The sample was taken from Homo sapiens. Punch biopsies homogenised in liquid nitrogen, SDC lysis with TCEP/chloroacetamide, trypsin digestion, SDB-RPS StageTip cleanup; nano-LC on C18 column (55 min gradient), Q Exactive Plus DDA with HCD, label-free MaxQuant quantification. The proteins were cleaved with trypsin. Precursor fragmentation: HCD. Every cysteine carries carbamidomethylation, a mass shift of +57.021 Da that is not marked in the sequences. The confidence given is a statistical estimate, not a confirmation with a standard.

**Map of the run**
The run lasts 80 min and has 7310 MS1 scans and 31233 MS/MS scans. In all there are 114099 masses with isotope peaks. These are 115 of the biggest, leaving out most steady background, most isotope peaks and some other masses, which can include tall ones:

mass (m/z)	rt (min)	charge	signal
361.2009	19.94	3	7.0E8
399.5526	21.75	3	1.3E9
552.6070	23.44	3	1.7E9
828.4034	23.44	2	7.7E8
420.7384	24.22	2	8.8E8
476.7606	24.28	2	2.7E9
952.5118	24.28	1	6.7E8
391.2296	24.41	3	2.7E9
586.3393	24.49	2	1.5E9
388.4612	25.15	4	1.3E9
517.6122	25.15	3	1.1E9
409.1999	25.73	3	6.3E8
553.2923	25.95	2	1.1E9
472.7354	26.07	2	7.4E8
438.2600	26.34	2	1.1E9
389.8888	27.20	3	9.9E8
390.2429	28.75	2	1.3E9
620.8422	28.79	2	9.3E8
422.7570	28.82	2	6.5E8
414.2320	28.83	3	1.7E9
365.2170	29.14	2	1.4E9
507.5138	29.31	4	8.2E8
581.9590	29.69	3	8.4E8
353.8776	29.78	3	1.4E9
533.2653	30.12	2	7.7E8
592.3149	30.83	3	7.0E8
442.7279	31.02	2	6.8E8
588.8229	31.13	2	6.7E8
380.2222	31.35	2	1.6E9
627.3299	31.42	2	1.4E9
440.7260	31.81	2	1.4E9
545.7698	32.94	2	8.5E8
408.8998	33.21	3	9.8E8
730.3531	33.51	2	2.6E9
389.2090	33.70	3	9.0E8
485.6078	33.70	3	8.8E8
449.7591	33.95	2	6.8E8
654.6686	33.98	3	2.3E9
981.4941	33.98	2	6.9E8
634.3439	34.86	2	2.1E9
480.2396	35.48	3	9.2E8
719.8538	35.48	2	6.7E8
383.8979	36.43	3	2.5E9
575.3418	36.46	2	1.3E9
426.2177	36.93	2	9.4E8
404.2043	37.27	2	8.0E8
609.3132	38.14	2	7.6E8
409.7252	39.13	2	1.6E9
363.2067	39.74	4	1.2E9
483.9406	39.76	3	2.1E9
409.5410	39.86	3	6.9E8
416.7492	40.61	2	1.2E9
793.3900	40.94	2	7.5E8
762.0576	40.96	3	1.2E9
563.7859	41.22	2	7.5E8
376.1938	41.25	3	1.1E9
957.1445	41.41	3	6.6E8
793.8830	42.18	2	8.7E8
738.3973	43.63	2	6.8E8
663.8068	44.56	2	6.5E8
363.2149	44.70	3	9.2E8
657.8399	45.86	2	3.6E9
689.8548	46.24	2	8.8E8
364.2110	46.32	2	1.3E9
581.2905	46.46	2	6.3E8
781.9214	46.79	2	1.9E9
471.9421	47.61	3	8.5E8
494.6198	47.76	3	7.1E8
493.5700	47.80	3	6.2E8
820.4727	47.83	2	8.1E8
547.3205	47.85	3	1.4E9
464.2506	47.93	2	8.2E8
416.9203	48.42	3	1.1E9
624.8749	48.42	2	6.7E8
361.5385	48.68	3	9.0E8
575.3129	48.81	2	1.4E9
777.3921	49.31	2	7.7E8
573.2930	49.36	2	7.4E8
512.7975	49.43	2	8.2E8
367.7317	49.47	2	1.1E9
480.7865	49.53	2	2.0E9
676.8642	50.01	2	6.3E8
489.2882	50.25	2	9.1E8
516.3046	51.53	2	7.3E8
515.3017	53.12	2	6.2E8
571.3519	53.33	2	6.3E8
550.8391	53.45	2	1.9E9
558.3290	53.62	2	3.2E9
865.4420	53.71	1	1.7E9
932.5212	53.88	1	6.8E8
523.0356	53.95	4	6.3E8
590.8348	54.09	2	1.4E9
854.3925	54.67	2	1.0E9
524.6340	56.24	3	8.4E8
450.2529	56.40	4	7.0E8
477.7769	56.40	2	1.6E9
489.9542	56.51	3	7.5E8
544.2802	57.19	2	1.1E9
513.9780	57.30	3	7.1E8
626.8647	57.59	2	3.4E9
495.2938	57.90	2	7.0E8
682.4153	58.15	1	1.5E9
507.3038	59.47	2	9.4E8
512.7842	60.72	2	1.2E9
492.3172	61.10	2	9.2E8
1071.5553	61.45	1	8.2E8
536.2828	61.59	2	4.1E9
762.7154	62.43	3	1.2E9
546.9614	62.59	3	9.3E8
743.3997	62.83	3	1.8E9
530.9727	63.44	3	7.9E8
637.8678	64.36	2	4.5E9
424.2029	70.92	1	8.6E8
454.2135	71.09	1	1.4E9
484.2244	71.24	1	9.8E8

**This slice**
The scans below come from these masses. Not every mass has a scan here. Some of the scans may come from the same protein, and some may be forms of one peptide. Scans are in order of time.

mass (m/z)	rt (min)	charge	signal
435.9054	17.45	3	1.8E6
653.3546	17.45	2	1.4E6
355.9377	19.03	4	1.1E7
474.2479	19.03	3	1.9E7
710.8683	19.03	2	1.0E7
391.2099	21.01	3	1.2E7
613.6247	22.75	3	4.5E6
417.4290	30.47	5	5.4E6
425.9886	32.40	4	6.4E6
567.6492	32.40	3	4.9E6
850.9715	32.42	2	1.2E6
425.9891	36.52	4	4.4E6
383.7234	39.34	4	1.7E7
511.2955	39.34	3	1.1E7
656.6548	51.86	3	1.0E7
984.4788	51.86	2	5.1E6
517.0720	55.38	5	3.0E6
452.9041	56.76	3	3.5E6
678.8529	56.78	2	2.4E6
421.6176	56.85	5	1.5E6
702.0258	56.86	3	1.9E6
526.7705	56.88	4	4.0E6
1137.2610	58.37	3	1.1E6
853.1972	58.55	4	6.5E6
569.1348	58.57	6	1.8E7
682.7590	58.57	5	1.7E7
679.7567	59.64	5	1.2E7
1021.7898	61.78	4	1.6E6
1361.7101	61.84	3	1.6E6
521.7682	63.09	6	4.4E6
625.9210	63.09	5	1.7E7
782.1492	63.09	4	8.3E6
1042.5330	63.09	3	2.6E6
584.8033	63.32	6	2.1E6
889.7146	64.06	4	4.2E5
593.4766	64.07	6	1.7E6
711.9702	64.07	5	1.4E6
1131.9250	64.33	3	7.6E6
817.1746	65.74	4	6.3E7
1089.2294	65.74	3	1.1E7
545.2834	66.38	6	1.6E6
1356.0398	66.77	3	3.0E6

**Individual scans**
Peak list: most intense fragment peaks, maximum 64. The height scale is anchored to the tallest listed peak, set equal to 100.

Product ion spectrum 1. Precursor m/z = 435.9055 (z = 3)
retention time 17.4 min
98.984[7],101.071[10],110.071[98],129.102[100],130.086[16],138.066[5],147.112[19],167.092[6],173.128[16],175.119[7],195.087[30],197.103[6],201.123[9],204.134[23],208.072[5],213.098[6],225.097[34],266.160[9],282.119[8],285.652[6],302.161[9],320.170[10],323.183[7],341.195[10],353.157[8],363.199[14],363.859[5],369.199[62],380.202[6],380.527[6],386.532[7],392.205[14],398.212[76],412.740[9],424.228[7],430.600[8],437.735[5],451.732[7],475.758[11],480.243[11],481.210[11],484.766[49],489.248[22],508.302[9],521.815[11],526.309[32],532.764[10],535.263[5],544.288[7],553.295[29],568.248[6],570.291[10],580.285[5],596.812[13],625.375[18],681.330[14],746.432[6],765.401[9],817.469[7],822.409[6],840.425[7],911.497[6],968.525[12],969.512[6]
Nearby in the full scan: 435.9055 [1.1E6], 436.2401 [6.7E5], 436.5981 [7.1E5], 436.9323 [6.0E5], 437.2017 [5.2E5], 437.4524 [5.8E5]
First choice: LSHGSAQVKGHGK
Confidence in the match: very high
Explained peaks: 147.112 y1 | 204.134 y2 | 341.195 y3 | 398.212 y4 | 526.309 y5 | 625.375 y6 | 412.740 y8²⁺ | 911.497 y9 | 968.525 y10 | 484.766 y10²⁺ | 553.295 y11²⁺ | 369.199 y11³⁺ | 596.812 y12²⁺ | 201.123 b2 | 681.330 b7 | 129.102 y1-H2O | 130.086 y1-NH3 | 323.183 y3-H2O | 380.202 y4-H2O | 475.758 y10-H2O²⁺ | 544.288 y11-H2O²⁺ | 320.170 b3-H2O | 535.263 b6-H2O | 173.128 a2 | 167.092 internal HG-CO | 195.087 internal HG | 197.103 internal SH-CO | 225.097 internal SH | 282.119 internal SHG | 353.157 internal HGSA | 101.071 Imm-Q | 110.071 Imm-H

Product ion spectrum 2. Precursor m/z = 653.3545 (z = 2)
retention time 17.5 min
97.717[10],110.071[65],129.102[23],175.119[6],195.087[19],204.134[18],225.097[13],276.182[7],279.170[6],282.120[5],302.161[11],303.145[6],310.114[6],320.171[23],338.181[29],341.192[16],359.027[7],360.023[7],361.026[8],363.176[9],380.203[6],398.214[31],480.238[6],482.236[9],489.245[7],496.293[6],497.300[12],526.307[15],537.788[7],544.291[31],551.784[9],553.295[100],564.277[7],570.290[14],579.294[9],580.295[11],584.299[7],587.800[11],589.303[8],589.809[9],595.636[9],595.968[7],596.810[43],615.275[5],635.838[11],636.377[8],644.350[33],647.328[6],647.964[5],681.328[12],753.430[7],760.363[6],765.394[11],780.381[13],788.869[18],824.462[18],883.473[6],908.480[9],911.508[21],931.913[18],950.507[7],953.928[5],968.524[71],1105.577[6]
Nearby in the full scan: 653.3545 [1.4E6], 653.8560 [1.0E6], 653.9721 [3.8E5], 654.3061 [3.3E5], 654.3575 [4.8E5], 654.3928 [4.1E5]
The same neutral mass as scan 1, in a different charge state and at about the same time. The peaks in common include scan 1's y2, y3, y4, y5, y9, y10, y11²⁺ and y12²⁺.
First choice: LSHGSAQVKGHGK
Confidence in the match: very high
Explained peaks: 204.134 y2 | 341.192 y3 | 398.214 y4 | 526.307 y5 | 753.430 y7 | 824.462 y8 | 911.508 y9 | 968.524 y10 | 1105.577 y11 | 553.295 y11²⁺ | 596.810 y12²⁺ | 338.181 b3 | 482.236 b5 | 681.328 b7 | 908.480 b9 | 551.784 b11²⁺ | 580.295 b12²⁺ | 129.102 y1-H2O | 380.203 y4-H2O | 950.507 y10-H2O | 544.291 y11-H2O²⁺ | 587.800 y12-H2O²⁺ | 320.171 b3-H2O | 644.350 precursor-H2O²⁺ | 195.087 internal HG | 225.097 internal SH | 282.120 internal SHG | 110.071 Imm-H

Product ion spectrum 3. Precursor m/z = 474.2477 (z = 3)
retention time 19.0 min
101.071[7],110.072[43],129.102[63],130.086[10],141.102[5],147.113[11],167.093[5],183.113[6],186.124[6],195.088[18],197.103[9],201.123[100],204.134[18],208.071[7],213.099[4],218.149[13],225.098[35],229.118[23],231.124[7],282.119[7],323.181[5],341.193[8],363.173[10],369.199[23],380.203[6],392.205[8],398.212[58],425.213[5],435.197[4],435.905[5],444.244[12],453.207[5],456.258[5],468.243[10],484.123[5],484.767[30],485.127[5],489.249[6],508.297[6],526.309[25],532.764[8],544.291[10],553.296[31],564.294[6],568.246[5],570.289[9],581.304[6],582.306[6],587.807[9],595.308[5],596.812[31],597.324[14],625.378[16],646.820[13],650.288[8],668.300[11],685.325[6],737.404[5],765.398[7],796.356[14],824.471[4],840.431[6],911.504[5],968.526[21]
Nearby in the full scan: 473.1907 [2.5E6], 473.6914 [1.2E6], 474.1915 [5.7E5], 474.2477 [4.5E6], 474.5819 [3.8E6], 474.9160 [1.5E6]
Relative to scan 1, the neutral mass is about 115.03 Da heavier. Recurring here: that scan's y5, y6, y9, y10, y10²⁺, y11²⁺, y11³⁺ and y12²⁺. Shifted by that mass: scan 1's b7 to 796.356 (b8 here).
First choice: DLSHGSAQVKGHGK
Confidence in the match: very high
Explained peaks: 147.113 y1 | 204.134 y2 | 341.193 y3 | 398.212 y4 | 526.309 y5 | 625.378 y6 | 824.471 y8 | 911.504 y9 | 456.258 y9²⁺ | 968.526 y10 | 484.767 y10²⁺ | 553.296 y11²⁺ | 369.199 y11³⁺ | 596.812 y12²⁺ | 435.905 y13³⁺ | 229.118 b2 | 453.207 b4 | 668.300 b7 | 796.356 b8 | 129.102 y1-H2O | 130.086 y1-NH3 | 186.124 y2-H2O | 323.181 y3-H2O | 380.203 y4-H2O | 544.291 y11-H2O²⁺ | 587.807 y12-H2O²⁺ | 435.197 b4-H2O | 650.288 b7-H2O | 201.123 a2 | 425.213 a4 | 468.243 precursor-H2O³⁺ | 167.093 internal HG-CO | 195.088 internal HG | 197.103 internal SH-CO | 225.098 internal SH | 282.119 internal SHG | 101.071 Imm-Q | 110.072 Imm-H

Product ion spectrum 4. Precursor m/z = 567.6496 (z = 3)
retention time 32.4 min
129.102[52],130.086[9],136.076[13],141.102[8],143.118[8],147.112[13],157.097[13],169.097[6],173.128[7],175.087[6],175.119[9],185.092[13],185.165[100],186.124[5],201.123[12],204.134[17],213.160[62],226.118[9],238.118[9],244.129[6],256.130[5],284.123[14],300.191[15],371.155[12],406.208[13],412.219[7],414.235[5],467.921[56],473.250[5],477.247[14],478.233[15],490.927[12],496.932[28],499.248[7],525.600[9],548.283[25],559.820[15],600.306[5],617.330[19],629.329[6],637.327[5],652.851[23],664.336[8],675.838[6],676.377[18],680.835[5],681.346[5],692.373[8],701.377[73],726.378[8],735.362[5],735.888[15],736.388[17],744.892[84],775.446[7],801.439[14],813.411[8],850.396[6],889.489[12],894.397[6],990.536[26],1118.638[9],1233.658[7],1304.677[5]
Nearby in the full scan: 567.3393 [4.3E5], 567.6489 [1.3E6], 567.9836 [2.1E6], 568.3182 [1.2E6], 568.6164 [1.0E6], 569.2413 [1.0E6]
First choice: VLSPADKTNVKAAW[Oxidation]GK
Confidence in the match: high
Explained peaks: 147.112 y1 | 204.134 y2 | 406.208 y3 | 477.247 y4 | 548.283 y5 | 676.377 y6 | 775.446 y7 | 889.489 y8 | 990.536 y9 | 1118.638 y10 | 559.820 y10²⁺ | 1233.658 y11 | 617.330 y11²⁺ | 652.851 y12²⁺ | 701.377 y13²⁺ | 467.921 y13³⁺ | 744.892 y14²⁺ | 496.932 y14³⁺ | 801.439 y15²⁺ | 213.160 b2 | 300.191 b3 | 129.102 y1-H2O | 130.086 y1-NH3 | 186.124 y2-H2O | 692.373 y13-H2O²⁺ | 735.888 y14-H2O²⁺ | 185.165 a2 | 141.102 internal PA-CO | 157.097 internal SP-CO | 169.097 internal PA | 173.128 internal LS-CO | 185.092 internal SP | 201.123 internal LS | 238.118 internal SPA-H2O | 244.129 internal DK | 256.130 internal SPA | 284.123 internal PAD | 371.155 internal SPAD | 412.219 internal PADK | 473.250 internal KAAW[Oxidation] | 736.388 y14-H2O²⁺ M+1

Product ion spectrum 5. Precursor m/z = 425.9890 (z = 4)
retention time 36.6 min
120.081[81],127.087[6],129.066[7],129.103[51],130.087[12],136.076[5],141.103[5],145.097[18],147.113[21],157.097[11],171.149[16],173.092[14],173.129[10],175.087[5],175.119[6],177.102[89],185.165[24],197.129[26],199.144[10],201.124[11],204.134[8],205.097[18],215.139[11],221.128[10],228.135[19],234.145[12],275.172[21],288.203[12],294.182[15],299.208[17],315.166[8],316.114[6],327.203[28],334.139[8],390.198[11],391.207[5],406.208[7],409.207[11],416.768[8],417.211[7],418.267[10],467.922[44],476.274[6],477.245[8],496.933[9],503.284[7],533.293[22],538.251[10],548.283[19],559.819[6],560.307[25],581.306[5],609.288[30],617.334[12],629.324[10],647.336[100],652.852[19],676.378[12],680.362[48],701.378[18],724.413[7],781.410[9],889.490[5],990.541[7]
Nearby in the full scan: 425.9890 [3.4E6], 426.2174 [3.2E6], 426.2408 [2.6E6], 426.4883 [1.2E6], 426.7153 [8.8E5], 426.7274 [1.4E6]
Same neutral mass as scan 4, in a different charge state, but 4 min later. The peaks in common include scan 4's y8, y9, y10²⁺, y11²⁺, y12²⁺, y13²⁺, y13³⁺ and y14³⁺.
First choice: VLSPADKTNVKAAW[Oxidation]GK
Confidence in the match: high
Explained peaks: 147.113 y1 | 204.134 y2 | 406.208 y3 | 477.245 y4 | 548.283 y5 | 676.378 y6 | 889.490 y8 | 990.541 y9 | 559.819 y10²⁺ | 617.334 y11²⁺ | 652.852 y12²⁺ | 701.378 y13²⁺ | 467.922 y13³⁺ | 496.933 y14³⁺ | 129.103 y1-H2O | 130.087 y1-NH3 | 185.165 a2 | 299.208 internal VKA | 315.166 internal ADK

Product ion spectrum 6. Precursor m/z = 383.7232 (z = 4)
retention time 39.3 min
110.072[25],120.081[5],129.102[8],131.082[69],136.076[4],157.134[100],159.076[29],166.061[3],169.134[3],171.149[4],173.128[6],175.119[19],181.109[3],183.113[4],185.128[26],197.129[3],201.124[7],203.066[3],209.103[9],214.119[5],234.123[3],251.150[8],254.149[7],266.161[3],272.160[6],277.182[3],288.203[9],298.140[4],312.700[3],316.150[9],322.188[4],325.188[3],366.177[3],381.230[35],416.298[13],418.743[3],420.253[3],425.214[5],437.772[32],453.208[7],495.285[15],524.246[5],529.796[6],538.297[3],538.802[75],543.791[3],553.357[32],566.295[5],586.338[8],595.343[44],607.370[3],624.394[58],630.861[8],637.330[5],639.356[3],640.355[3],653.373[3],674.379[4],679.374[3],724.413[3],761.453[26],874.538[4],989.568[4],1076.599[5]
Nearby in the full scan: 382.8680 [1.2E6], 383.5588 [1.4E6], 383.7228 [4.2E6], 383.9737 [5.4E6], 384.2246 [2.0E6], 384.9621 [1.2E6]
First choice: ALSALSDLHAHKLR
Confidence in the match: very high
Explained peaks: 175.119 y1 | 288.203 y2 | 416.298 y3 | 553.357 y4 | 277.182 y4²⁺ | 624.394 y5 | 312.700 y5²⁺ | 761.453 y6 | 381.230 y6²⁺ | 874.538 y7 | 437.772 y7²⁺ | 989.568 y8 | 495.285 y8²⁺ | 1076.599 y9 | 538.802 y9²⁺ | 595.343 y10²⁺ | 630.861 y11²⁺ | 674.379 y12²⁺ | 185.128 b2 | 272.160 b3 | 607.370 y5-NH3 | 529.796 y9-H2O²⁺ | 586.338 y10-H2O²⁺ | 254.149 b3-H2O | 325.188 b4-H2O | 157.134 a2 | 131.082 internal SA-CO | 159.076 internal SA | 173.128 internal LS-CO | 181.109 internal HA-CO | 183.113 internal LS-H2O | 201.124 internal LS | 203.066 internal SD | 209.103 internal HA | 251.150 internal LH | 266.161 internal HK | 298.140 internal LSD-H2O | 316.150 internal LSD | 322.188 internal LHA | 366.177 internal DLH | 453.208 internal SDLH | 110.072 Imm-H

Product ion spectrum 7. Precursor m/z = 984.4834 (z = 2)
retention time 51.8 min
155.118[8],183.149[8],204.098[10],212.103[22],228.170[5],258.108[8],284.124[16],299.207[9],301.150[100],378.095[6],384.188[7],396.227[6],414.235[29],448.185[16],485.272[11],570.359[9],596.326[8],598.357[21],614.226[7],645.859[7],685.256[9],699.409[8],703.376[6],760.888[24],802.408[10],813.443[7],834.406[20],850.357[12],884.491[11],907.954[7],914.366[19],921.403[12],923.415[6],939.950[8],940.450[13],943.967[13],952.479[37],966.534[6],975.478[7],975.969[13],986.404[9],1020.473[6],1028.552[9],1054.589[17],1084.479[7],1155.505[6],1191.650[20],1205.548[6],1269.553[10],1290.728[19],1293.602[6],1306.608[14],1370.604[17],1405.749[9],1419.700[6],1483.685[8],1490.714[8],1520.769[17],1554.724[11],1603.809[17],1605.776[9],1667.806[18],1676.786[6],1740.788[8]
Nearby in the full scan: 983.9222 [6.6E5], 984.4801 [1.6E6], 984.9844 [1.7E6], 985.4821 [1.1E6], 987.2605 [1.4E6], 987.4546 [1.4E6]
First choice: KVADALTNAVAHVDDM[Oxidation]PNA
Confidence in the match: very high
Explained peaks: 204.098 y2 | 301.150 y3 | 448.185 y4 | 914.366 y8 | 1084.479 y10 | 1155.505 y11 | 1269.553 y12 | 1370.604 y13 | 1483.685 y14 | 1554.724 y15 | 1740.788 y17 | 228.170 b2 | 299.207 b3 | 414.235 b4 | 485.272 b5 | 598.357 b6 | 699.409 b7 | 813.443 b8 | 884.491 b9 | 1054.589 b11 | 1191.650 b12 | 596.326 b12²⁺ | 1290.728 b13 | 645.859 b13²⁺ | 1405.749 b14 | 703.376 b14²⁺ | 1520.769 b15 | 760.888 b15²⁺ | 1667.806 b16 | 834.406 b16²⁺ | 939.950 b18²⁺ | 284.124 y3-NH3 | 384.188 y4-CH4SO | 921.403 y9-CH4SO | 1020.473 y10-CH4SO | 1205.548 y12-CH4SO | 1306.608 y13-CH4SO | 1490.714 y15-CH4SO | 1676.786 y17-CH4SO | 396.227 b4-H2O | 966.534 b10-NH3 | 1603.809 b16-CH4SO | 570.359 a6 | 952.479 precursor-CH4SO²⁺ | 975.478 precursor-H2O²⁺ | 975.969 precursor-NH3²⁺ | 212.103 internal PN | 258.108 internal ADA | 378.095 internal DDM[Oxidation] | 940.450 b18²⁺ M+1

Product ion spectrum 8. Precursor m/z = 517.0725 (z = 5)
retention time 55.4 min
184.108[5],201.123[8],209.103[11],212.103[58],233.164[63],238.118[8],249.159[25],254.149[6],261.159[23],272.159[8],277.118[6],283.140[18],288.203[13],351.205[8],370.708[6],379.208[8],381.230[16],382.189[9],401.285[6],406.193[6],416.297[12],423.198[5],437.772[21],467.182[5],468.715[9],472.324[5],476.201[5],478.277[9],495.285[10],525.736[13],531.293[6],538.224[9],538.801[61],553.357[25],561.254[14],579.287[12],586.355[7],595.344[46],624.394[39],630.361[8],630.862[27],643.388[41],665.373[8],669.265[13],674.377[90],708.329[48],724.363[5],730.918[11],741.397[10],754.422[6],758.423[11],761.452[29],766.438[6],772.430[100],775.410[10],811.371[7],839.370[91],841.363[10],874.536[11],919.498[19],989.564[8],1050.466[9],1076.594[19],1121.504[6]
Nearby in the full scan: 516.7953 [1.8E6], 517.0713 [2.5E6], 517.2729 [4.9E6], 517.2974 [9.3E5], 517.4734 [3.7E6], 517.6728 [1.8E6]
Compared with scan 6, the neutral mass is about 1049.46 Da heavier. The peaks in common include scan 6's y7²⁺, y8, y8²⁺, y9, y9²⁺, y10²⁺, y11²⁺ and y12²⁺.
First choice: AVAHVDDMPNALSALSDLHAHKLR
Confidence in the match: very high
Explained peaks: 288.203 y2 | 416.297 y3 | 553.357 y4 | 624.394 y5 | 761.452 y6 | 381.230 y6²⁺ | 874.536 y7 | 437.772 y7²⁺ | 989.564 y8 | 495.285 y8²⁺ | 1076.594 y9 | 538.801 y9²⁺ | 595.344 y10²⁺ | 630.862 y11²⁺ | 674.377 y12²⁺ | 730.918 y13²⁺ | 766.438 y14²⁺ | 379.208 b4 | 478.277 b5 | 708.329 b7 | 839.370 b8 | 468.715 b9²⁺ | 1050.466 b10 | 525.736 b10²⁺ | 1121.504 b11 | 561.254 b11²⁺ | 665.373 y12-H2O²⁺ | 811.371 a8 | 184.108 internal PN-CO | 201.123 internal LS | 209.103 internal AH | 212.103 internal PN | 254.149 internal ALS-H2O | 272.159 internal ALS | 283.140 internal PNA | 423.198 internal AHVD

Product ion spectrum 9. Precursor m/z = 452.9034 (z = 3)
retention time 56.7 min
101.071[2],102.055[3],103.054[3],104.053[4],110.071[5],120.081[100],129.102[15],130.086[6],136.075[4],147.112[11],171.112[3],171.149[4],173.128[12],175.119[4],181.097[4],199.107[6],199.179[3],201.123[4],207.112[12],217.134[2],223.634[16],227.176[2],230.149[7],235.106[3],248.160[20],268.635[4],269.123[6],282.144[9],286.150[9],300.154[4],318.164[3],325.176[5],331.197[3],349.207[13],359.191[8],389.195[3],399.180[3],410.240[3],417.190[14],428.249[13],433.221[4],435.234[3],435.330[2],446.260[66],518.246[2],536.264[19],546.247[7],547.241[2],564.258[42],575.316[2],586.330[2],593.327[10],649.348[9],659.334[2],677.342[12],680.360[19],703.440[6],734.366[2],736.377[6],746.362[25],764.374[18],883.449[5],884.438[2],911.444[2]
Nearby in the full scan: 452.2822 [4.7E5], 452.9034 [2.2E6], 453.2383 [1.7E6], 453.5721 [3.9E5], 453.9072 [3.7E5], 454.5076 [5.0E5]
First choice: ERMFLSFPTTK
Confidence in the match: very high
Explained peaks: 147.112 y1 | 248.160 y2 | 349.207 y3 | 446.260 y4 | 223.634 y4²⁺ | 593.327 y5 | 680.360 y6 | 286.150 b2 | 417.190 b3 | 564.258 b4 | 677.342 b5 | 764.374 b6 | 911.444 b7 | 129.102 y1-H2O | 130.086 y1-NH3 | 230.149 y2-H2O | 331.197 y3-H2O | 428.249 y4-H2O | 575.316 y5-H2O | 269.123 b2-NH3 | 399.180 b3-H2O | 546.247 b4-H2O | 659.334 b5-H2O | 746.362 b6-H2O | 102.055 a1 | 389.195 a3 | 536.264 a4 | 649.348 a5 | 736.377 a6 | 883.449 a7 | 171.112 internal PT-CO | 173.128 internal LS-CO | 181.097 internal PT-H2O | 199.107 internal PT | 201.123 internal LS | 207.112 internal SF-CO | 235.106 internal SF | 282.144 internal PTT-H2O | 300.154 internal PTT | 104.053 Imm-M | 120.081 Imm-F

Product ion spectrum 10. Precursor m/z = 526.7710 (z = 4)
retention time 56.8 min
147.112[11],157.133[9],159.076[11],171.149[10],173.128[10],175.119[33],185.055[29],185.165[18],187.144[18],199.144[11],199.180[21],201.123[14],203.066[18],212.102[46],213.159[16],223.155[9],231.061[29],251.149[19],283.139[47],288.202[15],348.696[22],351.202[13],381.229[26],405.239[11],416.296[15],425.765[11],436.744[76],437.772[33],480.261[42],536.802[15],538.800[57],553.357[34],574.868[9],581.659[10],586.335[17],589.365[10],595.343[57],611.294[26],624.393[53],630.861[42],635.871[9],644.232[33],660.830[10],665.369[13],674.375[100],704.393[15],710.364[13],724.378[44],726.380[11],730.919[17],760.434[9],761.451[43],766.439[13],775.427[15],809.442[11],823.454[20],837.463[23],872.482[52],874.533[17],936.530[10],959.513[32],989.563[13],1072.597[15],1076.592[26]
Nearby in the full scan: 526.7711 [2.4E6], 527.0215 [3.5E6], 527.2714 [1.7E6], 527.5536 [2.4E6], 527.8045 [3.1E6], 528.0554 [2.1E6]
Compared with scan 8, this peptide measures about 477.27 Da lighter. Recurring here: scan 8's y8, y9, y9²⁺, y10²⁺, y11²⁺, y12²⁺, y13²⁺ and y14²⁺. Moved by the same mass: scan 8's b7 to 231.061 (b2 here), b11 to 644.232 (b6 here).
First choice: DDMPNALSALSDLHAHKLR
Confidence in the match: very high
Explained peaks: 175.119 y1 | 288.202 y2 | 416.296 y3 | 553.357 y4 | 624.393 y5 | 761.451 y6 | 381.229 y6²⁺ | 874.533 y7 | 437.772 y7²⁺ | 989.563 y8 | 1076.592 y9 | 538.800 y9²⁺ | 595.343 y10²⁺ | 630.861 y11²⁺ | 674.375 y12²⁺ | 730.919 y13²⁺ | 766.439 y14²⁺ | 823.454 y15²⁺ | 581.659 y16³⁺ | 231.061 b2 | 644.232 b6 | 586.335 y10-H2O²⁺ | 665.369 y12-H2O²⁺ | 203.066 a2 | 159.076 internal SA | 173.128 internal LS-CO | 201.123 internal LS | 212.102 internal PN | 223.155 internal LH-CO | 251.149 internal LH | 283.139 internal PNA

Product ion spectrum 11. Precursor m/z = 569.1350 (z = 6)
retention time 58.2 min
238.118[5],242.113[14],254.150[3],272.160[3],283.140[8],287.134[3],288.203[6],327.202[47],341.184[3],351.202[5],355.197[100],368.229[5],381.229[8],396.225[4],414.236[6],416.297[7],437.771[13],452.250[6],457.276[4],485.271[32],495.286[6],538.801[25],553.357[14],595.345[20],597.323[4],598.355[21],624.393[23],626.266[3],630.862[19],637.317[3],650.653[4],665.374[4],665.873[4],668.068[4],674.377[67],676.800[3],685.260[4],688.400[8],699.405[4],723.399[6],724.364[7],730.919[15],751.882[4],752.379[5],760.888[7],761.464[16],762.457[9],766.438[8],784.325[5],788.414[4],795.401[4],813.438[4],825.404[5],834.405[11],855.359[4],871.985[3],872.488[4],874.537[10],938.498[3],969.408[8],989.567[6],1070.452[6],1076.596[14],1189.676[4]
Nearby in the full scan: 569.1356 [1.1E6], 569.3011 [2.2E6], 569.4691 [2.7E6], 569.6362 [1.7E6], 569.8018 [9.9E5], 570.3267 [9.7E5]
Compared with scan 7, the neutral mass is about 1441.81 Da heavier. Shared peaks include that scan's b4, b5, b6, b7, b15²⁺ and b16²⁺.
First choice: KVADALTNAVAHVDDM[Oxidation]PNALSALSDLHAHKLR
Confidence in the match: very high
Explained peaks: 288.203 y2 | 416.297 y3 | 553.357 y4 | 624.393 y5 | 381.229 y6²⁺ | 874.537 y7 | 437.771 y7²⁺ | 989.567 y8 | 495.286 y8²⁺ | 1076.596 y9 | 538.801 y9²⁺ | 1189.676 y10 | 595.345 y10²⁺ | 630.862 y11²⁺ | 674.377 y12²⁺ | 730.919 y13²⁺ | 766.438 y14²⁺ | 871.985 y16²⁺ | 414.236 b4 | 485.271 b5 | 598.355 b6 | 699.405 b7 | 760.888 b15²⁺ | 834.405 b16²⁺ | 650.653 b19³⁺ | 665.374 y12-H2O²⁺ | 396.225 b4-H2O | 751.882 b15-H2O²⁺ | 752.379 b15-NH3²⁺ | 825.404 b16-H2O²⁺ | 457.276 a5 | 254.150 internal ALS-H2O | 272.160 internal ALS | 283.140 internal PNA | 287.134 internal TNA | 665.873 y12-H2O²⁺ M+1 | 872.488 y16²⁺ M+1

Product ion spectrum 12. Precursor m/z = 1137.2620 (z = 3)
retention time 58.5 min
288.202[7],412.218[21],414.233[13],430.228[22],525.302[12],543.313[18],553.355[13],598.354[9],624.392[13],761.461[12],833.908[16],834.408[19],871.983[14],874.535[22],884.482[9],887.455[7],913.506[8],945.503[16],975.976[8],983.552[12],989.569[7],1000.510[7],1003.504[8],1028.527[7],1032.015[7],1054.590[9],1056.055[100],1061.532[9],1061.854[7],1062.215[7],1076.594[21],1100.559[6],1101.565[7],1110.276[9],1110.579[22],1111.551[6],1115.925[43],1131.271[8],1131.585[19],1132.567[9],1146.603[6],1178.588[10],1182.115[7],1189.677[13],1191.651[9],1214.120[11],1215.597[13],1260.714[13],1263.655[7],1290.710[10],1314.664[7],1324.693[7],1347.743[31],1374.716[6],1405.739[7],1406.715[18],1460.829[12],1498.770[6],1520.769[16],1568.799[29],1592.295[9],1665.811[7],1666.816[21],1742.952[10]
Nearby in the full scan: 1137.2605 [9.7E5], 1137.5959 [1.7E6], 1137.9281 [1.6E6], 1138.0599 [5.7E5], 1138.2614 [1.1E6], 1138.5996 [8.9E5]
The same neutral mass as scan 11, at another charge and at about the same time. The peaks in common include that scan's y2, y4, y5, y7, y8, y9, y10 and y16²⁺.
First choice: KVADALTNAVAHVDDM[Oxidation]PNALSALSDLHAHKLR
Confidence in the match: very high
Explained peaks: 288.202 y2 | 553.355 y4 | 624.392 y5 | 874.535 y7 | 989.569 y8 | 1076.594 y9 | 1189.677 y10 | 1260.714 y11 | 1347.743 y12 | 1460.829 y13 | 1742.952 y16 | 871.983 y16²⁺ | 945.503 y17²⁺ | 1178.588 y21²⁺ | 1214.120 y22²⁺ | 1263.655 y23²⁺ | 1406.715 y26²⁺ | 1498.770 y28²⁺ | 1061.532 y30³⁺ | 414.233 b4 | 598.354 b6 | 884.482 b9 | 983.552 b10 | 1054.590 b11 | 1191.651 b12 | 1290.710 b13 | 1405.739 b14 | 1520.769 b15 | 834.408 b16²⁺ | 1032.015 b20²⁺ | 913.506 y17-CH4SO²⁺ | 1182.115 y22-CH4SO²⁺ | 1374.716 y26-CH4SO²⁺ | 1115.925 precursor-CH4SO³⁺ | 1131.585 precursor-NH3³⁺

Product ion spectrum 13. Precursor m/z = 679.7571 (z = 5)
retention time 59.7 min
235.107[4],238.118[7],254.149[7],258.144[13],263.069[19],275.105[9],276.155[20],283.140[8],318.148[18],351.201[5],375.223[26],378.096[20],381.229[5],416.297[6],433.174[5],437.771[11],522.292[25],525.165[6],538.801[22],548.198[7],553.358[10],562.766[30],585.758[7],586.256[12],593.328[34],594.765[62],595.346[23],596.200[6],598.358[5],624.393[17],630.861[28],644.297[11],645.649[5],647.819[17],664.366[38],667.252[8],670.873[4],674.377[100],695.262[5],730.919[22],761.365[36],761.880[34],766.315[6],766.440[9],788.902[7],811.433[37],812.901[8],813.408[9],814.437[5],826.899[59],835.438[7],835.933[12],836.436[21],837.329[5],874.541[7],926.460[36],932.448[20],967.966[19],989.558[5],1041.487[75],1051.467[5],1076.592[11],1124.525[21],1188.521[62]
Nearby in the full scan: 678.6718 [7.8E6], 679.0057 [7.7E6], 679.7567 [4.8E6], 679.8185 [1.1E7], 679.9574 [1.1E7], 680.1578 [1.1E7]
Relative to scan 12, the neutral mass is about 15.02 Da lighter. Recurring here: scan 12's b6, y4, y5, y7, y8 and y9. Moved by the same mass, divided by the ion's charge: scan 12's b16²⁺ to 826.899.
First choice: KVADALTN[Deamidated]AVAHVDDMPNALSALSDLHAHKLR
Confidence in the match: moderate
Explained peaks: 416.297 y3 | 553.358 y4 | 624.393 y5 | 381.229 y6²⁺ | 874.541 y7 | 437.771 y7²⁺ | 989.558 y8 | 1076.592 y9 | 538.801 y9²⁺ | 595.346 y10²⁺ | 630.861 y11²⁺ | 674.377 y12²⁺ | 730.919 y13²⁺ | 766.440 y14²⁺ | 598.358 b6 | 814.437 b8 | 826.899 b16²⁺ | 932.448 b18²⁺ | 967.966 b19²⁺ | 645.649 b19³⁺ | 283.140 internal PNA

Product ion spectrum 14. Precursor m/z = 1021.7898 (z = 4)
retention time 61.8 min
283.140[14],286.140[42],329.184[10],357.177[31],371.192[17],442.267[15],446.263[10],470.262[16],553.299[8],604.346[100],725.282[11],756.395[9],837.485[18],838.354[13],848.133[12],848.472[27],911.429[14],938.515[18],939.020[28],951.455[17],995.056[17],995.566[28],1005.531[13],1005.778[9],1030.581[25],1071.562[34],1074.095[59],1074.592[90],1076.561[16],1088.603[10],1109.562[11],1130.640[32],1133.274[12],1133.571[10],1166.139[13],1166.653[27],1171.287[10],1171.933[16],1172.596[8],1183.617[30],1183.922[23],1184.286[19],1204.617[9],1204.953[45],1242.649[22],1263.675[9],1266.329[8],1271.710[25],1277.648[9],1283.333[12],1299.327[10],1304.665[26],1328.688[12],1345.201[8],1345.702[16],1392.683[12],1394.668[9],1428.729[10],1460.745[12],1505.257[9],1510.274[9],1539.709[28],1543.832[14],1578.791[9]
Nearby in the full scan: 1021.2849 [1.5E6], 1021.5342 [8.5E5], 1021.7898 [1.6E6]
First choice: VADALTNAVAHVDDM[Oxidation]PNALSALSDLHAHKLRVDPVNFK at M+3
Confidence in the match: moderate
Other possibilities: VADALTNAVAHVDDM[Oxidation]PN[Deamidated]ALSALSDLHAHKLRVDPVNFK at M+2 (very low)
Explained peaks for the leading candidate: 604.346 y5 | 837.485 y14²⁺ | 938.515 y16²⁺ | 995.056 y17²⁺ | 1030.581 y18²⁺ | 1074.095 y19²⁺ | 1130.640 y20²⁺ | 1166.139 y21²⁺ | 1271.710 y23²⁺ | 848.133 y23³⁺ | 1345.201 y24²⁺ | 1204.617 y33³⁺ | 286.140 b3 | 357.177 b4 | 470.262 b5 | 756.395 b8 | 1277.648 b13 | 1392.683 b14 | 1539.709 b15 | 911.429 b18²⁺ | 1543.832 y13-NH3 | 553.299 b6-H2O | 329.184 a4 | 442.267 a5 | 283.140 internal PNA | 371.192 internal ADAL | 848.472 y23³⁺ M+1 | 939.020 y16²⁺ M+1 | 995.566 y17²⁺ M+1 | 1074.592 y19²⁺ M+1 | 1204.953 y33³⁺ M+1 | 1345.702 y24²⁺ M+1

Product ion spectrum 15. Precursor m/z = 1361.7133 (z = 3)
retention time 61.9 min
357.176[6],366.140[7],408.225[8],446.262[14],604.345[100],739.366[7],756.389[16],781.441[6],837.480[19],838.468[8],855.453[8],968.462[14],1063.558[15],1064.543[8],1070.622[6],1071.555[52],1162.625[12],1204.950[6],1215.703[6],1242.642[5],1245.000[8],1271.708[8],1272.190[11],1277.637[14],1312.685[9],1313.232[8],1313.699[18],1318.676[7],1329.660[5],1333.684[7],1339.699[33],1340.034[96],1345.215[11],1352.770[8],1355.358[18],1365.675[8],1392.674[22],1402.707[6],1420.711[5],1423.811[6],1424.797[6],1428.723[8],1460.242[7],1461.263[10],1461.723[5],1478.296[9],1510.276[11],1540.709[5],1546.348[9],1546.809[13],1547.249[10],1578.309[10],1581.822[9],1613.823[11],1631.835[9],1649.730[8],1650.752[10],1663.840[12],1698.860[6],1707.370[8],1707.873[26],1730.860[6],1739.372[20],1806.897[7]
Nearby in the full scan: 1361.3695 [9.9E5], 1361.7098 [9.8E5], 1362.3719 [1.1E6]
First choice: VADALTNAVAHVDDM[Oxidation]PNALSALSDLHAHKLRVDPVNFK at M+2
Confidence in the match: moderate
Other possibilities: VADALTNAVAHVDDMP[Oxidation]NALSALSDLHAHKLRVDPVNFK at M+2 (very low)
Explained peaks for the leading candidate: 408.225 y3 | 604.345 y5 | 1215.703 y10 | 1352.770 y11 | 1423.811 y12 | 837.480 y14²⁺ | 1271.708 y23²⁺ | 1345.215 y24²⁺ | 1402.707 y25²⁺ | 1460.242 y26²⁺ | 1578.309 y28²⁺ | 1613.823 y29²⁺ | 1698.860 y31²⁺ | 357.176 b4 | 756.389 b8 | 855.453 b9 | 1063.558 b11 | 1162.625 b12 | 1277.637 b13 | 1392.674 b14 | 1329.660 b26²⁺ | 1739.372 b33²⁺ | 1581.822 y29-CH4SO²⁺ | 739.366 b8-NH3 | 1730.860 b33-NH3²⁺ | 1339.699 precursor-CH4SO³⁺ | 1355.358 precursor-NH3³⁺ | 1340.034 precursor-CH4SO³⁺ M+1

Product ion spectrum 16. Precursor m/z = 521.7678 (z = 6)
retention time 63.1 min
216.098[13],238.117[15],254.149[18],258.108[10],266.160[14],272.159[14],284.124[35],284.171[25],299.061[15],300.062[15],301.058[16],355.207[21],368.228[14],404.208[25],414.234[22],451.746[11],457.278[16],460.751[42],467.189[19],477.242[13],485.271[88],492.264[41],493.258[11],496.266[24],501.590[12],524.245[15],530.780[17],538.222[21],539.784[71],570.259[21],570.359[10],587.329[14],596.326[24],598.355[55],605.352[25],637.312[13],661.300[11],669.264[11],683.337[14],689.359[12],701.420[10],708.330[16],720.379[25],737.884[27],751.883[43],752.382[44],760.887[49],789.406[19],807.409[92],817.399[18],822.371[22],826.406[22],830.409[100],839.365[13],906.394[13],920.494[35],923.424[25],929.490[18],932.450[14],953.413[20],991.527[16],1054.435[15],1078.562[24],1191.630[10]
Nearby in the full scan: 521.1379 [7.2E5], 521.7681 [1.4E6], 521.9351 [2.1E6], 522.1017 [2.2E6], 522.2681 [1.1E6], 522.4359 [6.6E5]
Against scan 11, the neutral mass is about 284.20 Da lighter. Shared peaks include that scan's b4, b5, b6 and b15²⁺.
First choice: KVADALTNAVAHVDDMPN[Deamidated]ALSALSDLHAHK
Confidence in the match: very high
Explained peaks: 284.171 y2 | 355.207 y3 | 492.264 y4 | 605.352 y5 | 720.379 y6 | 807.409 y7 | 404.208 y7²⁺ | 920.494 y8 | 460.751 y8²⁺ | 991.527 y9 | 496.266 y9²⁺ | 1078.562 y10 | 539.784 y10²⁺ | 689.359 y13²⁺ | 737.884 y14²⁺ | 414.234 b4 | 485.271 b5 | 598.355 b6 | 596.326 b12²⁺ | 760.887 b15²⁺ | 826.406 b16²⁺ | 932.450 b18²⁺ | 683.337 b20³⁺ | 266.160 y2-H2O | 789.406 y7-H2O | 451.746 y8-H2O²⁺ | 530.780 y10-H2O²⁺ | 751.883 b15-H2O²⁺ | 817.399 b16-H2O²⁺ | 457.278 a5 | 570.359 a6 | 216.098 internal TN | 254.149 internal ALS-H2O | 258.108 internal ADA | 272.159 internal ALS | 284.124 internal PN[Deamidated]A | 467.189 internal HVDD | 752.382 b15-H2O²⁺ M+1

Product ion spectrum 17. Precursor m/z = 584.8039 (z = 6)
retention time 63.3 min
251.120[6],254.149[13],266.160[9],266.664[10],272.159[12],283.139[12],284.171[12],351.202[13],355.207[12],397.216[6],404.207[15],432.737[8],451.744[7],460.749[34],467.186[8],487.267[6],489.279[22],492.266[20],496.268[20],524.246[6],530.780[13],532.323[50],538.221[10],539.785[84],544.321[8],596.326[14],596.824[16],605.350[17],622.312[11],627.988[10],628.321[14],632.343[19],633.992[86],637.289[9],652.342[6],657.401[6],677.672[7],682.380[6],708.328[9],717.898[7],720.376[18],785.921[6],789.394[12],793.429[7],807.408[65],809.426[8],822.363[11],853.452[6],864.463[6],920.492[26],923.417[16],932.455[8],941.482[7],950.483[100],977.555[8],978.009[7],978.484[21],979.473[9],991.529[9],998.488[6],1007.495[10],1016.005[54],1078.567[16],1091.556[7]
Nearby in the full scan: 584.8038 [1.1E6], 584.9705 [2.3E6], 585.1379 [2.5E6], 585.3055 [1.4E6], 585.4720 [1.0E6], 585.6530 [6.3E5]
Compared with scan 16, the neutral mass is about 378.22 Da heavier. Recurring here: scan 16's y7, y7²⁺, y8, y8²⁺, y9, y9²⁺, y10 and y10²⁺.
First choice: GHGKKVADALTNAVAHVDDMPNALSALSDLHAHK
Confidence in the match: very high
Explained peaks: 284.171 y2 | 355.207 y3 | 492.266 y4 | 605.350 y5 | 720.376 y6 | 807.408 y7 | 404.207 y7²⁺ | 920.492 y8 | 460.749 y8²⁺ | 991.529 y9 | 496.268 y9²⁺ | 1078.567 y10 | 539.785 y10²⁺ | 596.326 y11²⁺ | 793.429 b8 | 397.216 b8²⁺ | 864.463 b9 | 432.737 b9²⁺ | 977.555 b10 | 489.279 b10²⁺ | 596.824 b12²⁺ | 632.343 b13²⁺ | 785.921 b16²⁺ | 950.483 b19²⁺ | 633.992 b19³⁺ | 1016.005 b20²⁺ | 677.672 b20³⁺ | 266.160 y2-H2O | 789.394 y7-H2O | 451.744 y8-H2O²⁺ | 487.267 y9-H2O²⁺ | 530.780 y10-H2O²⁺ | 941.482 b19-H2O²⁺ | 1007.495 b20-NH3²⁺ | 254.149 internal ALS-H2O | 272.159 internal ALS | 283.139 internal PNA | 467.186 internal HVDD

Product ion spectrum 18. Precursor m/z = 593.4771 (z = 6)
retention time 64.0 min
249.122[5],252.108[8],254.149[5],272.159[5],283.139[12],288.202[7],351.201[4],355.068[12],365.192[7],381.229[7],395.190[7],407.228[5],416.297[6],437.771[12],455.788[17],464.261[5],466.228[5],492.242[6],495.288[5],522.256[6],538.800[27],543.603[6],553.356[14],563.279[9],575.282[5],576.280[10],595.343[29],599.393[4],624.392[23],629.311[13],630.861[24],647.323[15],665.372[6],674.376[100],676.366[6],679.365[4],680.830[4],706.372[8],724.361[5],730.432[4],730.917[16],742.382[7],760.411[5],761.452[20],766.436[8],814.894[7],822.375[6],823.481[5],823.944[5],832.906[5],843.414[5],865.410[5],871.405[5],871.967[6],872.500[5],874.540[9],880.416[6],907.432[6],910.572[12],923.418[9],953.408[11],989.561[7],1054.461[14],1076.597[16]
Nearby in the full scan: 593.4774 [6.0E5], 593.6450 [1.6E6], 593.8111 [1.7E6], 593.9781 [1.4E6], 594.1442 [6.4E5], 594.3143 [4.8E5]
Relative to scan 11, the neutral mass is about 146.05 Da heavier. The peaks in common include that scan's y8²⁺, y9, y9²⁺, y10²⁺, y11²⁺, y12²⁺, y13²⁺ and y14²⁺. Shifted by that mass, divided by the ion's charge: scan 11's b16²⁺ to 907.432.
First choice: K[Hex]VADALTNAVAHVDDMPNALSALSDLHAHKLR
Confidence in the match: high
Explained peaks: 288.202 y2 | 416.297 y3 | 553.356 y4 | 624.392 y5 | 761.452 y6 | 381.229 y6²⁺ | 874.540 y7 | 437.771 y7²⁺ | 989.561 y8 | 495.288 y8²⁺ | 1076.597 y9 | 538.800 y9²⁺ | 595.343 y10²⁺ | 630.861 y11²⁺ | 674.376 y12²⁺ | 730.917 y13²⁺ | 766.436 y14²⁺ | 576.280 b4 | 647.323 b5 | 760.411 b6 | 907.432 b16²⁺ | 665.372 y12-H2O²⁺ | 629.311 b5-H2O | 832.906 b15-H2O²⁺ | 254.149 internal ALS-H2O | 272.159 internal ALS | 283.139 internal PNA

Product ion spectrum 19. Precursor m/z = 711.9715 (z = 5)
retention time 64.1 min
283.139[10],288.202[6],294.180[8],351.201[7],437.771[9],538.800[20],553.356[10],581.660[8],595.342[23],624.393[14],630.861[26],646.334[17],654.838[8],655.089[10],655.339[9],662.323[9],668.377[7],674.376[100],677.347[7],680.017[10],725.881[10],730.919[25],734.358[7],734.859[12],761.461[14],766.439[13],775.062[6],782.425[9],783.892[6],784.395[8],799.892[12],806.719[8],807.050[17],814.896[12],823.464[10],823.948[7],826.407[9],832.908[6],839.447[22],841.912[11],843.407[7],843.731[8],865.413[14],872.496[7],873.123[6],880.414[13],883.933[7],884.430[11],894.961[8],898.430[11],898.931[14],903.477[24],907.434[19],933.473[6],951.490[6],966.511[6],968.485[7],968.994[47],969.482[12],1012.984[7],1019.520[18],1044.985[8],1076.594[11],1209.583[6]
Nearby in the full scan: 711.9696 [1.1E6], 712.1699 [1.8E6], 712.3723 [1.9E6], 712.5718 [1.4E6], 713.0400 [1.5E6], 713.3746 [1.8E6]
First choice: K[Hex]VADALTNAVAHVDDMPNALSALSDLHAHKLR
Confidence in the match: low
Explained peaks: 288.202 y2 | 553.356 y4 | 624.393 y5 | 437.771 y7²⁺ | 1076.594 y9 | 538.800 y9²⁺ | 595.342 y10²⁺ | 630.861 y11²⁺ | 674.376 y12²⁺ | 730.919 y13²⁺ | 766.439 y14²⁺ | 823.464 y15²⁺ | 581.660 y16³⁺ | 677.347 b12²⁺ | 784.395 b14²⁺ | 841.912 b15²⁺ | 907.434 b16²⁺ | 1012.984 b18²⁺ | 832.908 b15-H2O²⁺ | 898.430 b16-H2O²⁺ | 283.139 internal PNA | 898.931 b16-H2O²⁺ M+1

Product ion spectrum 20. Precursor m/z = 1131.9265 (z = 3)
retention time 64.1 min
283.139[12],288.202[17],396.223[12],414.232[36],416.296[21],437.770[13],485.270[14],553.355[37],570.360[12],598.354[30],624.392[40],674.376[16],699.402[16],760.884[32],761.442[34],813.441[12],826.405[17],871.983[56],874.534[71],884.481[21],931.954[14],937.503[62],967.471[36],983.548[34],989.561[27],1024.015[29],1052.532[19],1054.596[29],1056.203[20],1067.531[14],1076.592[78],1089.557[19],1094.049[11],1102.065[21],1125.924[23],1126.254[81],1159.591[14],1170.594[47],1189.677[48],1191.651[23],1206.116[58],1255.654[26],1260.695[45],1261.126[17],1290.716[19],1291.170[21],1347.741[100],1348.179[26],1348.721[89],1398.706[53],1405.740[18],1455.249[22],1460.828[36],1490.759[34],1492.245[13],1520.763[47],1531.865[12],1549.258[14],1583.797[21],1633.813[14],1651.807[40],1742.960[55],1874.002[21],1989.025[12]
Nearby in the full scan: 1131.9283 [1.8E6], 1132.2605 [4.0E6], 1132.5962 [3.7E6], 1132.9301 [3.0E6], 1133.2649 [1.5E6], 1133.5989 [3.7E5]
Against scan 12, this peptide measures about 16.01 Da lighter. Shared peaks include scan 12's y7, y8, y9, y10, y12, y13, y16 and y16²⁺. Shifted by that mass, divided by the ion's charge: scan 12's b16²⁺ to 826.405, b20²⁺ to 1024.015, y17²⁺ to 937.503, y21²⁺ to 1170.594, y22²⁺ to 1206.116.
First choice: KVADALTNAVAHVDDMPNALSALSDLHAHKLR
Confidence in the match: very high
Explained peaks: 288.202 y2 | 416.296 y3 | 553.355 y4 | 624.392 y5 | 874.534 y7 | 437.770 y7²⁺ | 989.561 y8 | 1076.592 y9 | 1189.677 y10 | 1347.741 y12 | 674.376 y12²⁺ | 1460.828 y13 | 1531.865 y14 | 1742.960 y16 | 871.983 y16²⁺ | 1874.002 y17 | 937.503 y17²⁺ | 1989.025 y18 | 1052.532 y19²⁺ | 1102.065 y20²⁺ | 1170.594 y21²⁺ | 1206.116 y22²⁺ | 1255.654 y23²⁺ | 1291.170 y24²⁺ | 1348.179 y25²⁺ | 1398.706 y26²⁺ | 1455.249 y27²⁺ | 1490.759 y28²⁺ | 1583.797 y30²⁺ | 1056.203 y30³⁺ | 414.232 b4 | 485.270 b5 | 598.354 b6 | 699.402 b7 | 813.441 b8 | 884.481 b9 | 983.548 b10 | 1191.651 b12 | 1290.716 b13 | 1405.740 b14 | 1520.763 b15 | 760.884 b15²⁺ | 1651.807 b16 | 826.405 b16²⁺ | 931.954 b18²⁺ | 967.471 b19²⁺ | 1024.015 b20²⁺ | 1067.531 b21²⁺ | 1159.591 b23²⁺ | 396.223 b4-H2O | 1094.049 b22-H2O²⁺ | 570.360 a6 | 1125.924 precursor-H2O³⁺ | 1126.254 precursor-NH3³⁺ | 283.139 internal PNA

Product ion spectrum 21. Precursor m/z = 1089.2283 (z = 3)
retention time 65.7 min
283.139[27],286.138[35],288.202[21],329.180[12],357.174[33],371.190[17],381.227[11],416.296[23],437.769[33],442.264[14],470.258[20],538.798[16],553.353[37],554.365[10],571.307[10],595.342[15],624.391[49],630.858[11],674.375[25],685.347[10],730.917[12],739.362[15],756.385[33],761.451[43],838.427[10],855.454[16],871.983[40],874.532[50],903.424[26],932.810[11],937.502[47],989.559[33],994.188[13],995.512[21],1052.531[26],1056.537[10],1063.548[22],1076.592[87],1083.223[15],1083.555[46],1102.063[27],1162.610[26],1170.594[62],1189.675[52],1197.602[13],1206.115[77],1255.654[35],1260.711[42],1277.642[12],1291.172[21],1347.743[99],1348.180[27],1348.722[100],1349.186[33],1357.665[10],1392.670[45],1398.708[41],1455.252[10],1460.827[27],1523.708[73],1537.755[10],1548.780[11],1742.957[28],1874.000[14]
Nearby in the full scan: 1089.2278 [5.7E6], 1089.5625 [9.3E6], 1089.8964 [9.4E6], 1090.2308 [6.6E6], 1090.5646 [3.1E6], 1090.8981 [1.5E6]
Compared with scan 20, the neutral mass is about 128.09 Da lighter. The peaks in common include that scan's y20²⁺, y21²⁺, y22²⁺, y23²⁺, y24²⁺, y25²⁺, y26²⁺ and y27²⁺. Moved by the same mass: scan 20's b4 to 286.138 (b3 here), b5 to 357.174 (b4 here), b6 to 470.258 (b5 here), b7 to 571.307 (b6 here), b8 to 685.347 (b7 here).
First choice: VADALTNAVAHVDDMPNALSALSDLHAHKLR
Confidence in the match: very high
Explained peaks: 288.202 y2 | 416.296 y3 | 553.353 y4 | 624.391 y5 | 761.451 y6 | 381.227 y6²⁺ | 874.532 y7 | 437.769 y7²⁺ | 989.559 y8 | 1076.592 y9 | 538.798 y9²⁺ | 1189.675 y10 | 595.342 y10²⁺ | 1260.711 y11 | 630.858 y11²⁺ | 1347.743 y12 | 674.375 y12²⁺ | 1460.827 y13 | 730.917 y13²⁺ | 1742.957 y16 | 871.983 y16²⁺ | 1874.000 y17 | 937.502 y17²⁺ | 1052.531 y19²⁺ | 1102.063 y20²⁺ | 1170.594 y21²⁺ | 1206.115 y22²⁺ | 1255.654 y23²⁺ | 1291.172 y24²⁺ | 1348.180 y25²⁺ | 1398.708 y26²⁺ | 1455.252 y27²⁺ | 286.138 b3 | 357.174 b4 | 470.258 b5 | 571.307 b6 | 685.347 b7 | 756.385 b8 | 855.454 b9 | 1063.548 b11 | 1162.610 b12 | 1277.642 b13 | 1392.670 b14 | 1523.708 b15 | 903.424 b18²⁺ | 1197.602 y22-NH3²⁺ | 739.362 b8-NH3 | 838.427 b9-NH3 | 1537.755 b30-NH3²⁺ | 329.180 a4 | 442.264 a5 | 1083.223 precursor-H2O³⁺ | 1083.555 precursor-NH3³⁺ | 283.139 internal PNA | 371.190 internal ADAL

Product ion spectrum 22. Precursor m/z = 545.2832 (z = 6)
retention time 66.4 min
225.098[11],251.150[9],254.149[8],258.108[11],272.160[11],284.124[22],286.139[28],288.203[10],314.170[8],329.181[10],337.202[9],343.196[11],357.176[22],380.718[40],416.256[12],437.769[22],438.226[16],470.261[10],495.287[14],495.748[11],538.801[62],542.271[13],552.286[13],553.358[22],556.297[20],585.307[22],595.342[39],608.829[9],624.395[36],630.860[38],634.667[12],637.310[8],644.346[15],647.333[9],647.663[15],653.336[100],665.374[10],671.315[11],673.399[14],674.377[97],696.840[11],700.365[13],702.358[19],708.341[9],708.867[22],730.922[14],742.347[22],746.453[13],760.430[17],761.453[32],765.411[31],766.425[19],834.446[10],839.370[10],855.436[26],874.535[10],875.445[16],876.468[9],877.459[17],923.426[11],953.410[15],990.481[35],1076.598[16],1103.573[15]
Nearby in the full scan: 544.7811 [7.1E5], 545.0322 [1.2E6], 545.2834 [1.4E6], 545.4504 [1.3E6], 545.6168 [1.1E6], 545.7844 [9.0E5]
Against scan 21, the neutral mass is about 0.99 Da heavier. Shared peaks include scan 21's y7, y7²⁺, y9, y9²⁺, y10²⁺, y11²⁺, y12²⁺ and y13²⁺.
First choice: VADALTNAVAHVDDMPN[Deamidated]ALSALSDLHAHKLR
Confidence in the match: moderate
Other possibilities: VADALTN[Deamidated]AVAHVDDMPNALSALSDLHAHKLR (very low); VADALTNAVAHVDDMPNALSALSDLHAHKLR at M+1 (very low)
Explained peaks for the leading candidate: 288.203 y2 | 553.358 y4 | 624.395 y5 | 761.453 y6 | 874.535 y7 | 437.769 y7²⁺ | 495.287 y8²⁺ | 1076.598 y9 | 538.801 y9²⁺ | 595.342 y10²⁺ | 630.860 y11²⁺ | 674.377 y12²⁺ | 730.922 y13²⁺ | 702.358 y19³⁺ | 286.139 b3 | 357.176 b4 | 470.261 b5 | 696.840 b14²⁺ | 665.374 y12-H2O²⁺ | 329.181 a4 | 251.150 internal LH | 254.149 internal ALS-H2O | 258.108 internal ADA | 272.160 internal ALS | 284.124 internal PN[Deamidated]A | 343.196 internal ALSA

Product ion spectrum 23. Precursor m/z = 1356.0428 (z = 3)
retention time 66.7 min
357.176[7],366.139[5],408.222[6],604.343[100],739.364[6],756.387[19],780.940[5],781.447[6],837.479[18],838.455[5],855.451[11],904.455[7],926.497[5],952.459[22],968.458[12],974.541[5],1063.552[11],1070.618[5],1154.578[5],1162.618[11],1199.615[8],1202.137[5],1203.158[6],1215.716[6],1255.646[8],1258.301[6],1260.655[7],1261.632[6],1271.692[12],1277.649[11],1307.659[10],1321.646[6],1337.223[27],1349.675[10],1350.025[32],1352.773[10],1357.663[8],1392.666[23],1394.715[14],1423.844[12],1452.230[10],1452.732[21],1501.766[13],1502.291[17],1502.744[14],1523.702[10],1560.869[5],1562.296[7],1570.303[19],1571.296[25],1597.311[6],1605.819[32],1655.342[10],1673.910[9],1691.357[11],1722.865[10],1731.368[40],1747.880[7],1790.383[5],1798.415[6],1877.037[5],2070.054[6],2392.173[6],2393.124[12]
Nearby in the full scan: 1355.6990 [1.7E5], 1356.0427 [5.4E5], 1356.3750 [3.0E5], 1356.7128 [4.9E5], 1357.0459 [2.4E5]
First choice: VADALTNAVAHVDDMPNALSALSDLHAHKLRVDPVNFK at M+1
Confidence in the match: very high
Explained peaks: 408.222 y3 | 604.343 y5 | 974.541 y8 | 1215.716 y10 | 1352.773 y11 | 1560.869 y13 | 780.940 y13²⁺ | 837.479 y14²⁺ | 1271.692 y23²⁺ | 1337.223 y24²⁺ | 1394.715 y25²⁺ | 1452.230 y26²⁺ | 1501.766 y27²⁺ | 1570.303 y28²⁺ | 1605.819 y29²⁺ | 1655.342 y30²⁺ | 1747.880 y32²⁺ | 1798.415 y33²⁺ | 1260.655 y35³⁺ | 357.176 b4 | 756.387 b8 | 855.451 b9 | 926.497 b10 | 1063.552 b11 | 1162.618 b12 | 1277.649 b13 | 1392.666 b14 | 1523.702 b15 | 2392.173 b24 | 1321.646 b26²⁺ | 1731.368 b33²⁺ | 1597.311 y29-NH3²⁺ | 739.364 b8-NH3 | 1722.865 b33-NH3²⁺ | 1349.675 precursor-H2O³⁺ | 1350.025 precursor-NH3³⁺ | 781.447 y13²⁺ M+1 | 1452.732 y26²⁺ M+1

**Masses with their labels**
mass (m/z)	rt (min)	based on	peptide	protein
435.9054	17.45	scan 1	LSHGSAQVKGHGK	HBA1 (or a close relative)
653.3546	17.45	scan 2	LSHGSAQVKGHGK	HBA1 (or a close relative)
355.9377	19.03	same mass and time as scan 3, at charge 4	DLSHGSAQVKGHGK	HBA1 (or a close relative)
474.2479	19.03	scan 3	DLSHGSAQVKGHGK	HBA1 (or a close relative)
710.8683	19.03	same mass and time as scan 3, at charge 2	DLSHGSAQVKGHGK	HBA1 (or a close relative)
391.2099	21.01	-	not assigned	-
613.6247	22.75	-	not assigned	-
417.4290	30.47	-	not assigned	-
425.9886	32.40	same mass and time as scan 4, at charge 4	VLSPADKTNVKAAW[Oxidation]GK	HBA1 (or a close relative)
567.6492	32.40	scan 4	VLSPADKTNVKAAW[Oxidation]GK	HBA1 (or a close relative)
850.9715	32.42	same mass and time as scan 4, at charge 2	VLSPADKTNVKAAW[Oxidation]GK	HBA1 (or a close relative)
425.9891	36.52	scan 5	VLSPADKTNVKAAW[Oxidation]GK	HBA1 (or a close relative)
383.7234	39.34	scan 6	ALSALSDLHAHKLR	HBA1 (or a close relative)
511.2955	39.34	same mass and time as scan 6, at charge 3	ALSALSDLHAHKLR	HBA1 (or a close relative)
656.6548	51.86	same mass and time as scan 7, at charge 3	KVADALTNAVAHVDDM[Oxidation]PNA	HBA1 (or a close relative)
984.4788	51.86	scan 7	KVADALTNAVAHVDDM[Oxidation]PNA	HBA1 (or a close relative)
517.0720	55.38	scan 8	AVAHVDDMPNALSALSDLHAHKLR	HBA1 (or a close relative)
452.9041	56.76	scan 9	ERMFLSFPTTK	HBA1 (or a close relative)
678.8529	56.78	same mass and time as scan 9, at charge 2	ERMFLSFPTTK	HBA1 (or a close relative)
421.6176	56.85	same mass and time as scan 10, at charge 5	DDMPNALSALSDLHAHKLR	HBA1 (or a close relative)
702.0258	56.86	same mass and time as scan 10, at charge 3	DDMPNALSALSDLHAHKLR	HBA1 (or a close relative)
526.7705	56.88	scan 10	DDMPNALSALSDLHAHKLR	HBA1 (or a close relative)
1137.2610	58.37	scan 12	KVADALTNAVAHVDDM[Oxidation]PNALSALSDLHAHKLR	HBA1 (or a close relative)
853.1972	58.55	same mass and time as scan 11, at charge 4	KVADALTNAVAHVDDM[Oxidation]PNALSALSDLHAHKLR	HBA1 (or a close relative)
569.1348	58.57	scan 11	KVADALTNAVAHVDDM[Oxidation]PNALSALSDLHAHKLR	HBA1 (or a close relative)
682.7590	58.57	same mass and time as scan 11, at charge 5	KVADALTNAVAHVDDM[Oxidation]PNALSALSDLHAHKLR	HBA1 (or a close relative)
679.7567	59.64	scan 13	KVADALTN[Deamidated]AVAHVDDMPNALSALSDLHAHKLR (uncertain)	HBA1 (or a close relative), if the peptide is right
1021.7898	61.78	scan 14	VADALTNAVAHVDDM[Oxidation]PNALSALSDLHAHKLRVDPVNFK at M+3 (uncertain)	HBA1 (or a close relative)
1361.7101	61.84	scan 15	VADALTNAVAHVDDM[Oxidation]PNALSALSDLHAHKLRVDPVNFK at M+2 (site uncertain)	HBA1 (or a close relative)
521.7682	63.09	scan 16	KVADALTNAVAHVDDMPN[Deamidated]ALSALSDLHAHK	HBA1 (or a close relative)
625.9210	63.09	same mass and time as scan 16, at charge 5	KVADALTNAVAHVDDMPN[Deamidated]ALSALSDLHAHK	HBA1 (or a close relative)
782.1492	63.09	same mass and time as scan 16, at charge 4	KVADALTNAVAHVDDMPN[Deamidated]ALSALSDLHAHK	HBA1 (or a close relative)
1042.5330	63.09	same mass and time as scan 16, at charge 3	KVADALTNAVAHVDDMPN[Deamidated]ALSALSDLHAHK	HBA1 (or a close relative)
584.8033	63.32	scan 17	GHGKKVADALTNAVAHVDDMPNALSALSDLHAHK	HBA1 (or a close relative)
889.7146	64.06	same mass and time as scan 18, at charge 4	K[Hex]VADALTNAVAHVDDMPNALSALSDLHAHKLR	HBA1 (or a close relative)
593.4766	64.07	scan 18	K[Hex]VADALTNAVAHVDDMPNALSALSDLHAHKLR	HBA1 (or a close relative)
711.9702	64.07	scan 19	K[Hex]VADALTNAVAHVDDMPNALSALSDLHAHKLR (only a guess)	HBA1 (or a close relative), if the peptide is right
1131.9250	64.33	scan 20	KVADALTNAVAHVDDMPNALSALSDLHAHKLR	HBA1 (or a close relative)
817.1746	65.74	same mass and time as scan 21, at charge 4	VADALTNAVAHVDDMPNALSALSDLHAHKLR	HBA1 (or a close relative)
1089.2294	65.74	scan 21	VADALTNAVAHVDDMPNALSALSDLHAHKLR	HBA1 (or a close relative)
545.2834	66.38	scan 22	VADALTNAVAHVDDMPN[Deamidated]ALSALSDLHAHKLR (modification uncertain)	HBA1 (or a close relative)
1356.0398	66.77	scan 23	VADALTNAVAHVDDMPNALSALSDLHAHKLRVDPVNFK at M+1	HBA1 (or a close relative)

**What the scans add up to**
- Scans 1, 2, 3, 4, 5, 6, 7, 8, 9, 10, 11, 12, 14, 15, 16, 17, 18, 20, 21, 22 and 23: 13 peptides of Hemoglobin subunit alpha (HBA1, P69905). These scans cover residues 2-17, 31-41 and 48-100 of its 142 residues. Scans 13 and 19 may belong here too.